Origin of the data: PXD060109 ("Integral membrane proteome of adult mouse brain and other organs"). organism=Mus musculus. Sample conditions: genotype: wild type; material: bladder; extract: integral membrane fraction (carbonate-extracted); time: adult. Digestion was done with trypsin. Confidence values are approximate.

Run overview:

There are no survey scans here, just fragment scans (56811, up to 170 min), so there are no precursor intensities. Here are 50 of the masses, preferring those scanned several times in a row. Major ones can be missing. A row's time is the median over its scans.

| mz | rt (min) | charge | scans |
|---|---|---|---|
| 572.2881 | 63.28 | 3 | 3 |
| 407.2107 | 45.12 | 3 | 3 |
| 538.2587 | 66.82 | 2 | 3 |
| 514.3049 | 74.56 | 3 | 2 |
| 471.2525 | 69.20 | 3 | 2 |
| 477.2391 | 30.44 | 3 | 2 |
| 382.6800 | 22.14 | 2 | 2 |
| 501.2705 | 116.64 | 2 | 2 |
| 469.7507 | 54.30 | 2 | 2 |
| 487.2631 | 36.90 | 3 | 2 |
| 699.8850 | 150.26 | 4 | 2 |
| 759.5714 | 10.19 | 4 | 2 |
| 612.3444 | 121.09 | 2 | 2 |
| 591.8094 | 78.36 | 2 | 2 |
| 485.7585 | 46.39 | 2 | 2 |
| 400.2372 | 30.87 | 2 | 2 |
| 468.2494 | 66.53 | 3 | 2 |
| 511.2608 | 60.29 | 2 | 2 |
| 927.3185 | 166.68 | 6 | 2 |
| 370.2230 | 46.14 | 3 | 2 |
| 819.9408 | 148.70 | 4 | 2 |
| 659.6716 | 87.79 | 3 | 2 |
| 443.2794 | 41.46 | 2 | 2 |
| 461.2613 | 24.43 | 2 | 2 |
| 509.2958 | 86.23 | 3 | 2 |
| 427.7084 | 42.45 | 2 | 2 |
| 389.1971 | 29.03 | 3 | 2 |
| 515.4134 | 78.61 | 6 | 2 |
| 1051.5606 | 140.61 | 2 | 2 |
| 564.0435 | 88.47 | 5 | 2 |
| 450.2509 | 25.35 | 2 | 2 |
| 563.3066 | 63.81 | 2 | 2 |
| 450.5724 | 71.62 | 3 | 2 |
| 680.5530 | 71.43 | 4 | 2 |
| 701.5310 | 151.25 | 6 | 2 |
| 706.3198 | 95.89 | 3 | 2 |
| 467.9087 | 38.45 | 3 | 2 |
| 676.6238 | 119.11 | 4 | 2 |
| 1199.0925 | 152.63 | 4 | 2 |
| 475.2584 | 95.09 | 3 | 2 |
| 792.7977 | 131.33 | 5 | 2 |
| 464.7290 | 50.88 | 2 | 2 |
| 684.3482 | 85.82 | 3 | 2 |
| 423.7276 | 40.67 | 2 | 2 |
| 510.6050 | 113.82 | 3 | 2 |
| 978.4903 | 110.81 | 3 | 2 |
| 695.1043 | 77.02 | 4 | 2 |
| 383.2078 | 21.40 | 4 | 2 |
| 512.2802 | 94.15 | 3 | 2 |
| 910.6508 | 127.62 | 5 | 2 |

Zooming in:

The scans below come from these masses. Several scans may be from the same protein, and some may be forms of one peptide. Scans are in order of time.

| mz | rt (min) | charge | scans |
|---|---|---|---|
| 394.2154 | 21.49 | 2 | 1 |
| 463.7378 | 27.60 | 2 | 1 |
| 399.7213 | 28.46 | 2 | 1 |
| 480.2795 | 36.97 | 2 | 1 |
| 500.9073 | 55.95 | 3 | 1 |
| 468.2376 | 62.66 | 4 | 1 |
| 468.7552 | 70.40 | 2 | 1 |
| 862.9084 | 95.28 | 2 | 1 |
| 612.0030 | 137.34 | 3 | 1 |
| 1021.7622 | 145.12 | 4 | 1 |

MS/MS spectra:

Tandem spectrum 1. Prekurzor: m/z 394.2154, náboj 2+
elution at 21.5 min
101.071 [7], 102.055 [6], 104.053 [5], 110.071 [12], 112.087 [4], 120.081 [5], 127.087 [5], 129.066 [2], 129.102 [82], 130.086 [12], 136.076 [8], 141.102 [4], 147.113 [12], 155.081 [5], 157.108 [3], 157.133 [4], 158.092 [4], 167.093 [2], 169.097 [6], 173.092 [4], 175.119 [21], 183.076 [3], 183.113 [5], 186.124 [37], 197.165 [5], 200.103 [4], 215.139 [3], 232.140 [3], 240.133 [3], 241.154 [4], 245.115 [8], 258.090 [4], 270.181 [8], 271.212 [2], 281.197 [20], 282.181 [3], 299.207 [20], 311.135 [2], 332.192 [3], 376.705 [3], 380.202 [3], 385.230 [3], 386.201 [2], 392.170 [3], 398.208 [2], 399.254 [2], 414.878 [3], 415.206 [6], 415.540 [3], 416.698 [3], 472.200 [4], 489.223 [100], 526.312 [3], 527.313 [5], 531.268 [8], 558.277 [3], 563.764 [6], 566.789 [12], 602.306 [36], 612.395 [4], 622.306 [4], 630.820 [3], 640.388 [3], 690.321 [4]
Peak annotations: {"y1 +R": 175.119, "y2 +G": 232.140, "y3 +C(+57.02)": 392.170, "y4 +P": 489.223, "y4^2+": 245.115, "y5 +L": 602.306, "b2 +GK": 186.124, "b3 +L": 299.207, "y1-H2O": 157.108, "y1-NH3": 158.092, "y4-NH3": 472.200, "b2-NH3": 169.097, "b3-H2O": 281.197, "b3-NH3": 282.181, "a3": 271.212, "int(PC(+57.02))": 258.090, "immonium R-NH3": 112.087}
Putative peptide: GKLPC(+57.02)GR
Match confidence: 98%

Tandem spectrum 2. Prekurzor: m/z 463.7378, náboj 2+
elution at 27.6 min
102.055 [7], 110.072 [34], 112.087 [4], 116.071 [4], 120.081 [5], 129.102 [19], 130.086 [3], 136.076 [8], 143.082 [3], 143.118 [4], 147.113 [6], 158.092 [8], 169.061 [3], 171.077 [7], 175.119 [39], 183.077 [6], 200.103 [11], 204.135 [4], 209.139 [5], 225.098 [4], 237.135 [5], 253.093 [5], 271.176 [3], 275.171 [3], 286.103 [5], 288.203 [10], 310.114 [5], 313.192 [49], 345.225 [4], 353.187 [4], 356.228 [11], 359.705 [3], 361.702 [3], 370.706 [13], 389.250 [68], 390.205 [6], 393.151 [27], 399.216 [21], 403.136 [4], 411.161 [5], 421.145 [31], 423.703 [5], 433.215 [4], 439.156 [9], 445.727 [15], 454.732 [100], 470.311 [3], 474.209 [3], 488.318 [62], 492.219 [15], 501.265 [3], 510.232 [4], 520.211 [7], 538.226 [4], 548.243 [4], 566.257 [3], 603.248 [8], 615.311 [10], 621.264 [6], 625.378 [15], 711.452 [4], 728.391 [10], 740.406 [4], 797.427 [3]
Peak annotations: {"y1 +R": 175.119, "y2 +I": 288.203, "y3 +T": 389.250, "y4 +V": 488.318, "y5 +H": 625.378, "y5^2+": 313.192, "y6 +D": 740.406, "y6^2+": 370.706, "y7 +G": 797.427, "y7^2+": 399.216, "b4": 439.156, "b5 +V": 538.226, "y1-NH3": 158.092, "y2-NH3": 271.176, "y4-H2O": 470.311, "y6-H2O^2+": 361.702, "b2-H2O": 169.061, "b4-H2O": 421.145, "b5-H2O": 520.211, "b6-H2O": 621.264, "a1": 102.055, "a4": 411.161, "a5": 510.232, "p-H2O^2+": 454.732, "int(HV-CO)": 209.139, "int(DH-CO)": 225.098, "int(HV)": 237.135, "int(DH)": 253.093, "int(GDH)": 310.114, "immonium H": 110.072, "immonium R-NH3": 112.087}
Putative peptide: EGDHVTIR
Match confidence: 99%

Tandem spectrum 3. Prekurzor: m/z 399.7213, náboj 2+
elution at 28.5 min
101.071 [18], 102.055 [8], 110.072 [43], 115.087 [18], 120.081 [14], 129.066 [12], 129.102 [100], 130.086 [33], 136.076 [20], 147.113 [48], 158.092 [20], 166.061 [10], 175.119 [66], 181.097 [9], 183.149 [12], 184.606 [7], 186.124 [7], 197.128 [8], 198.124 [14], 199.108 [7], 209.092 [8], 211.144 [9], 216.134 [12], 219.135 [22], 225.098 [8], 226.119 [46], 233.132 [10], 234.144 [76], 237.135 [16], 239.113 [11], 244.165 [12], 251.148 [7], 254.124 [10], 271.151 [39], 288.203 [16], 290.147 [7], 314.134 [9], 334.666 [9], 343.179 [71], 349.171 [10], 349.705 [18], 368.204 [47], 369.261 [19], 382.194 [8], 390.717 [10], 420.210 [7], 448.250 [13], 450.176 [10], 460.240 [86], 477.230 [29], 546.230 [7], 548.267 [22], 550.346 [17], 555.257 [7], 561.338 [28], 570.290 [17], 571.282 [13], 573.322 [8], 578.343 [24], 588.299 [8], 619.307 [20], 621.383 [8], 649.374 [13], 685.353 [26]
Peak annotations: {"y1 +K": 147.113, "y2 +S": 234.144, "y4 +PE": 460.240, "y5 +Q": 588.299, "y6 +P": 685.353, "y6^2+": 343.179, "b2 +LP": 211.144, "y1-H2O": 129.102, "y1-NH3": 130.086, "y2-H2O": 216.134, "y5-H2O": 570.290, "y6-NH3^2+": 334.666, "b5-NH3": 548.267, "a2": 183.149, "p-H2O^2+": 390.717, "int(PES)": 314.134, "immonium Q": 101.071, "immonium E": 102.055}
Putative peptide: LPQPESK
Match confidence: 98%

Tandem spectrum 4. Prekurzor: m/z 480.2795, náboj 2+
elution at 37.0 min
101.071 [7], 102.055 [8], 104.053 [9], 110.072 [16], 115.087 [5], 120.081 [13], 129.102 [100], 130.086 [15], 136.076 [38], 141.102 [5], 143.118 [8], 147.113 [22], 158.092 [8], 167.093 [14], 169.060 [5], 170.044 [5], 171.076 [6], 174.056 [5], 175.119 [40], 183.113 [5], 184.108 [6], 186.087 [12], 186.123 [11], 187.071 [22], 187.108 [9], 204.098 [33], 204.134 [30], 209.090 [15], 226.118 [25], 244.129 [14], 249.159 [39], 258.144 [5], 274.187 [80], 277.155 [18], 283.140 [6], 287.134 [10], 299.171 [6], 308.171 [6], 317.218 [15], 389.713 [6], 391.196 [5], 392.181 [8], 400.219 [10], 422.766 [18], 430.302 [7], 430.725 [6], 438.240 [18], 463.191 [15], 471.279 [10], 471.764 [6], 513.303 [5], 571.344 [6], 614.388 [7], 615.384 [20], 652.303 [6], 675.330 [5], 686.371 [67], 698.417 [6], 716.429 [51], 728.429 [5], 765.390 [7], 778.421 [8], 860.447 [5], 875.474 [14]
Peak annotations: {"y1 +K": 147.113, "y2 +G": 204.134, "y3 +L": 317.218, "y4 +L": 430.302, "y6 +GQ": 615.384, "y7 +T": 716.429, "y8^2+ +K": 422.766, "b2 +DK": 244.129, "y1-H2O": 129.102, "y1-NH3": 130.086, "y2-H2O": 186.123, "y2-NH3": 187.108, "y7-H2O": 698.417, "b2-H2O": 226.118, "p-H2O^2+": 471.279, "p-NH3^2+": 471.764, "int(TGQ)": 287.134, "int(GQL)": 299.171, "int(TGQL)": 400.219, "immonium Q": 101.071}
Putative peptide: DKTGQLLGK
Match confidence: 99%

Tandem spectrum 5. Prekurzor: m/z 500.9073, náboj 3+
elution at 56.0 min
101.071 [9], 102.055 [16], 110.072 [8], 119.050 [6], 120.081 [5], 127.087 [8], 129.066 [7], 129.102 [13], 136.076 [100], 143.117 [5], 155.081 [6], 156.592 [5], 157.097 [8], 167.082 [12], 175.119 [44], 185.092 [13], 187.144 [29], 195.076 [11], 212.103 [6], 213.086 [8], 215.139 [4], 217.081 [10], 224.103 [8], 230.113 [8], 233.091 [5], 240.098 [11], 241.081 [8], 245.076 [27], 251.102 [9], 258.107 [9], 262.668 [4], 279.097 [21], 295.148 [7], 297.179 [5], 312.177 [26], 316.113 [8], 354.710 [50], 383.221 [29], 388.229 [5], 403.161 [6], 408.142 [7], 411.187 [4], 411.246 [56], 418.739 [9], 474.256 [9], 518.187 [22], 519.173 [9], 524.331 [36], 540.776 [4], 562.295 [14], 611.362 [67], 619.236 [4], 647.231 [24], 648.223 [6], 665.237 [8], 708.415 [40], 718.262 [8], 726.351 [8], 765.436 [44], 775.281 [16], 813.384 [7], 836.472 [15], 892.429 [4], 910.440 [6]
Peak annotations: {"y1 +R": 175.119, "y2 +H": 312.177, "y2^2+": 156.592, "y3 +V": 411.246, "y4 +I": 524.331, "y4^2+": 262.668, "y5 +S": 611.362, "y6 +P": 708.415, "y6^2+": 354.710, "y7 +G": 765.436, "y7^2+": 383.221, "y8 +A": 836.472, "y8^2+": 418.739, "y10^2+ +DE": 540.776, "b2 +QE": 258.107, "b5 +YDE": 665.237, "y2-NH3": 295.148, "y5-H2O^2+": 297.179, "y9-H2O^2+": 474.256, "b2-H2O": 240.098, "b2-NH3": 241.081, "b3-H2O": 403.161, "b4-H2O": 518.187, "b4-NH3": 519.173, "b5-H2O": 647.231, "b6-H2O": 718.262, "b7-H2O": 775.281, "a1": 101.071, "a2": 230.113, "int(GP-CO)": 127.087, "int(AG)": 129.066, "int(GP)": 155.081, "int(PS-CO)": 157.097, "int(PS-H2O)": 167.082, "int(PS)": 185.092, "int(DE-CO)": 217.081, "int(DE)": 245.076, "int(YD-CO)": 251.102, "int(YD)": 279.097, "int(DEA)": 316.113, "int(EYD)": 408.142, "immonium E": 102.055, "immonium H": 110.072, "immonium Y": 136.076}
Putative peptide: QEYDEAGPSIVHR
Match confidence: 99%

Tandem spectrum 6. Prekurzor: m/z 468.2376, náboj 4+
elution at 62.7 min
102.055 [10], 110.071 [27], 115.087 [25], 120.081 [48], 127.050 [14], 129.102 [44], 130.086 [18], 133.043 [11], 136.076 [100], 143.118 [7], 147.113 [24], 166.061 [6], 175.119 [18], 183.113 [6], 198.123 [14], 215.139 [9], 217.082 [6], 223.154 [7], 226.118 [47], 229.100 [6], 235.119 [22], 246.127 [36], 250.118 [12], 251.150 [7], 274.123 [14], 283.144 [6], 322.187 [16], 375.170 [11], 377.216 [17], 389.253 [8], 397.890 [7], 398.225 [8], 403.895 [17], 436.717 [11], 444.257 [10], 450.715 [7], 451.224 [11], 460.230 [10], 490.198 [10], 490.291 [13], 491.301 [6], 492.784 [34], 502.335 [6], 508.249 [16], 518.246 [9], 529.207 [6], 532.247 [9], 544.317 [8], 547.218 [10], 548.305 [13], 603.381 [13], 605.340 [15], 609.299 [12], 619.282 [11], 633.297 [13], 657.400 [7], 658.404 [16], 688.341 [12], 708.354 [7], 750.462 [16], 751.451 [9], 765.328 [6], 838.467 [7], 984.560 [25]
Peak annotations: {"y1 +K": 147.113, "y3 +NK": 389.253, "y4 +I": 502.335, "y5 +T": 603.381, "y7^2+ +HF": 444.257, "y8 +P": 984.560, "y8^2+": 492.784, "y10^2+ +PQ": 605.340, "y10^3+": 403.895, "b2 +C(+57.02)L": 274.123, "b3 +T": 375.170, "b4 +D": 490.198, "b5 +G": 547.218, "y1-H2O": 129.102, "y1-NH3": 130.086, "y9-NH3^2+": 548.305, "b5-H2O": 529.207, "a1": 133.043, "a2": 246.127, "int(PQPH)": 460.230, "immonium H": 110.071, "immonium F": 120.081}
Putative peptide: C(+57.02)LTDGNPQPHFTINKK
Match confidence: 99%

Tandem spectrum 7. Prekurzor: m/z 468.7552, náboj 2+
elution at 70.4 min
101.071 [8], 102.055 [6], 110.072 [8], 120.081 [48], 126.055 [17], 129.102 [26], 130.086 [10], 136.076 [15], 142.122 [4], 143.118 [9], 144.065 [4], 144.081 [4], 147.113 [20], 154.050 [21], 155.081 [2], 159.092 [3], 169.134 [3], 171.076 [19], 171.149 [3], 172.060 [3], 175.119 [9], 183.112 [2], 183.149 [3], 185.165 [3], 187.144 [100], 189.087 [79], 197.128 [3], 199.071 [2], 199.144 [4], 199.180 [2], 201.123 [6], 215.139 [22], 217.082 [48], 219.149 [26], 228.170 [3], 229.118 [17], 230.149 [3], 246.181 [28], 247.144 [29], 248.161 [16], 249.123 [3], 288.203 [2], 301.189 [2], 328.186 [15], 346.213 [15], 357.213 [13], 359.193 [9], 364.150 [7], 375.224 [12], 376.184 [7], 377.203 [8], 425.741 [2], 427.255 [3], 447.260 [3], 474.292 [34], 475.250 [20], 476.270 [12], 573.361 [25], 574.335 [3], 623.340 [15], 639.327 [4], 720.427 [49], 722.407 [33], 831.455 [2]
Peak annotations: {"y1 +K": 147.113, "y2 +V": 246.181, "y3 +E": 375.224, "y4 +V": 474.292, "y5 +V": 573.361, "y6 +F": 720.427, "b2 +SE": 217.082, "b3 +F": 364.150, "y1-H2O": 129.102, "y1-NH3": 130.086, "y2-H2O": 228.170, "y3-H2O": 357.213, "y7-H2O": 831.455, "b2-H2O": 199.071, "a2": 189.087, "int(VV-CO)": 171.149, "int(VV)": 199.144, "int(VE-CO)": 201.123, "int(FV-CO)": 219.149, "int(VE)": 229.118, "int(FV)": 247.144, "int(VVE)": 328.186, "int(FVV)": 346.213, "int(EFV)": 376.184, "int(VVEV)": 427.255, "immonium E": 102.055, "immonium F": 120.081}
Putative peptide: SEFVVEVK
Match confidence: 99%
Probably co-isolated: TIVFVETK (2+), giving b2 215.139, y2 248.161, y3 377.203, y4 476.270, y5 623.340, y6 722.407

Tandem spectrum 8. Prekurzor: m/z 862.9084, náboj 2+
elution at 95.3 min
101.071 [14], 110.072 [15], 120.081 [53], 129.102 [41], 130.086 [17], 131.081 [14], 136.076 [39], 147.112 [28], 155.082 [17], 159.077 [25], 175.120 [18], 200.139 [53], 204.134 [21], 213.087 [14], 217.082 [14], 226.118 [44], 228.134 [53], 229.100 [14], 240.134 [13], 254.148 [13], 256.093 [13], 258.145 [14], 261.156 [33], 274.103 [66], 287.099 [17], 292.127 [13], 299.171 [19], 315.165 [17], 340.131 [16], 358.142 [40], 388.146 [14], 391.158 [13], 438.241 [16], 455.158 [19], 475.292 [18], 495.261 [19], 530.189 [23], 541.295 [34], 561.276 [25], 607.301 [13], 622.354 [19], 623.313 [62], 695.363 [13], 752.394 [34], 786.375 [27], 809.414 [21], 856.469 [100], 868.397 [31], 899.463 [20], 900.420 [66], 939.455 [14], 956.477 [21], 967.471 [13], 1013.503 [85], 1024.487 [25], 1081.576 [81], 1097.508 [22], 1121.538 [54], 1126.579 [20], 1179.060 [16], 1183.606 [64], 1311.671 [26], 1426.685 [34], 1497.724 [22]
Peak annotations: {"y1 +K": 147.112, "y2 +N": 261.156, "y4 +TI": 475.292, "y5 +F": 622.354, "y7 +PH": 856.469, "y9 +PQ": 1081.576, "y9^2+": 541.295, "b3 +C(+39.99)LT": 358.142, "b5 +DG": 530.189, "y1-H2O": 129.102, "y1-NH3": 130.086, "b3-H2O": 340.131, "b4-H2O": 455.158, "a2": 229.100, "int(TDG-H2O)": 256.093, "int(TDG)": 274.103, "int(DGN)": 287.099, "int(TDGN)": 388.146, "int(PQPHF)": 607.301, "immonium Q": 101.071, "immonium H": 110.072, "immonium F": 120.081}
Putative peptide: C(+39.99)LTDGNPQPHFTINK
Match confidence: 70%

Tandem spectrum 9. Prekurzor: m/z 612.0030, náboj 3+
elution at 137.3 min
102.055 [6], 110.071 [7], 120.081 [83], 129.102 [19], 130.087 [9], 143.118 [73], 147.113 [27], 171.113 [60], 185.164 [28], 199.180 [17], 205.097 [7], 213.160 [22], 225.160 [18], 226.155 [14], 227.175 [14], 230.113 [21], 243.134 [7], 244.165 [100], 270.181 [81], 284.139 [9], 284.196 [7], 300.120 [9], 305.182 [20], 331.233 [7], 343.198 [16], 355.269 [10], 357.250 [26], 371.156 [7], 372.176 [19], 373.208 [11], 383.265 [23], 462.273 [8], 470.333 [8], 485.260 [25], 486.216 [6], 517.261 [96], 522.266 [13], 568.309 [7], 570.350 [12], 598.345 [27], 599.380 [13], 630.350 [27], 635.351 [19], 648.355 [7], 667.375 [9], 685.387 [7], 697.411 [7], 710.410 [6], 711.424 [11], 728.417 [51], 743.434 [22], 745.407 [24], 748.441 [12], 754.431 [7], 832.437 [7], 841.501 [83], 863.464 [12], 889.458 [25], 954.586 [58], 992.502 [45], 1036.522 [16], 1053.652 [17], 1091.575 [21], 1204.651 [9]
Peak annotations: {"y1 +K": 147.113, "y3 +AL": 331.233, "y4 +M": 462.273, "y5 +W": 648.355, "y6 +P": 745.407, "y6^2+": 373.208, "y7 +S": 832.437, "y8 +G": 889.458, "y9 +F": 1036.522, "b2 +TQ": 230.113, "b3 +L": 343.198, "b7": 685.387, "y1-H2O": 129.102, "y1-NH3": 130.087, "b7-H2O": 667.375, "immonium F": 120.081}
Putative peptide: TQLVSVGIFGSPWMALK
Match confidence: 98%
Probably co-isolated: GIVLLEELLPK (2+), giving b2 171.113, y2 244.165, b3 270.181, y3 357.250, b4 383.265, y4 470.333, y5 599.380, y6 728.417, b7 754.431, y7 841.501, y8 954.586, y9 1053.652

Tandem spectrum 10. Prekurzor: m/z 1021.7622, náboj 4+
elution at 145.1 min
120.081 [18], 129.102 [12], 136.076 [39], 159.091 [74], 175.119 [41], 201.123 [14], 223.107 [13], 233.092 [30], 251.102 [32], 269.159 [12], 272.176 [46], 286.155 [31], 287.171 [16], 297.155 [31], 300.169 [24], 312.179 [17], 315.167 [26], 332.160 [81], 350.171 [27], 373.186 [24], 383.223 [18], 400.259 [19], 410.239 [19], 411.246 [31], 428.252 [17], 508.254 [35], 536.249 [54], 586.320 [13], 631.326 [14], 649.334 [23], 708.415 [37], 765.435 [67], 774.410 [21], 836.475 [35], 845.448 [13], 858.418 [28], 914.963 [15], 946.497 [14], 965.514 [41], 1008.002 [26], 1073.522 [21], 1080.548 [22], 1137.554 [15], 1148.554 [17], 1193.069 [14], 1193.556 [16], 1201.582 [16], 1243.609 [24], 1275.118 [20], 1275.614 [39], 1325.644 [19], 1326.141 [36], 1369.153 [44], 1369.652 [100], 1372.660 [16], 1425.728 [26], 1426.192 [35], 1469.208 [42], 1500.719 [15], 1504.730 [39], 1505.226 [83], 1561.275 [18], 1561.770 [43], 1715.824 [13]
Against scan 5, this peptide measures about 2583.32 Da heavier. Shared peaks include that scan's y1, y2, y3, y6, y7, y7^2+ and y8.
Peak annotations: {"y1 +R": 175.119, "y2 +H": 312.179, "y3 +V": 411.246, "y6 +PSI": 708.415, "y7 +G": 765.435, "y7^2+": 383.223, "y8 +A": 836.475, "y9 +E": 965.514, "y10 +D": 1080.548, "y11 +Y": 1243.609, "y12 +E": 1372.660, "y13 +Q": 1500.719, "y15 +SK": 1715.824, "y15^2+": 858.418, "y16^2+ +I": 914.963, "y17^2+ +W": 1008.002, "y18^2+ +M": 1073.522, "y19^2+ +Q": 1137.554, "y20^2+ +Q": 1201.582, "y21^2+ +F": 1275.118, "y22^2+ +T": 1325.644, "y23^2+ +S": 1369.153, "y25^2+ +SL": 1469.208, "y26^2+ +A": 1504.730, "y27^2+ +L": 1561.275, "b2 +YS": 251.102, "b3 +V": 350.171, "b4 +W": 536.249, "b5 +I": 649.334, "y20-NH3^2+": 1193.069, "b2-H2O": 233.092, "b3-H2O": 332.160, "b5-H2O": 631.326, "a2": 223.107, "a4": 508.254, "int(SI)": 201.123, "int(WI-CO)": 272.176, "int(VW)": 286.155, "int(WI)": 300.169, "int(IGGS)": 315.167, "int(SVW)": 373.186, "immonium F": 120.081, "immonium Y": 136.076, "immonium W": 159.091, "y21^2+ iso1": 1275.614, "y22^2+ iso1": 1326.141, "y23^2+ iso1": 1369.652, "y26^2+ iso1": 1505.226, "y27^2+ iso1": 1561.770}
Putative peptide: YSVWIGGSILASLSTFQQMWISKQEYDEAGPSIVHR
Match confidence: 99%

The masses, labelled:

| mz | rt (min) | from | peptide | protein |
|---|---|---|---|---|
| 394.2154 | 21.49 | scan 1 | GKLPC(+57.02)GR | Mcam |
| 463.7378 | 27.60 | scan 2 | EGDHVTIR | Mcam |
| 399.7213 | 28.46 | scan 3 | LPQPESK | Mcam |
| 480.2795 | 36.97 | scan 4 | DKTGQLLGK | Mcam |
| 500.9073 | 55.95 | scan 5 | QEYDEAGPSIVHR | Actc1 (or a close relative) |
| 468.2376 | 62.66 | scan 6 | C(+57.02)LTDGNPQPHFTINKK | Mcam |
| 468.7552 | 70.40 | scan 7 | SEFVVEVK | Mcam |
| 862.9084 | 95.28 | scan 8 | C(+39.99)LTDGNPQPHFTINK (uncertain) | Mcam, if the peptide is right |
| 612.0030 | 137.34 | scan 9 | TQLVSVGIFGSPWMALK | Mcam |
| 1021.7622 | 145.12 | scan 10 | YSVWIGGSILASLSTFQQMWISKQEYDEAGPSIVHR | Actc1 (or a close relative) |

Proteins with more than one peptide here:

- Scans 1, 2, 3, 4, 6, 7 and 9: 7 peptides of Cell surface glycoprotein MUC18 (Mcam, Q8R2Y2). These scans cover residues 266-289, 382-390, 422-438, 554-560, 588-594 and 608-615 of its 648 residues. Scan 8 may belong here too.
- Scans 5 and 10: 2 peptides of Actin, alpha cardiac muscle 1 (Actc1, P68033). These scans cover residues 339-374 of its 377 residues. Each could also come from a close relative.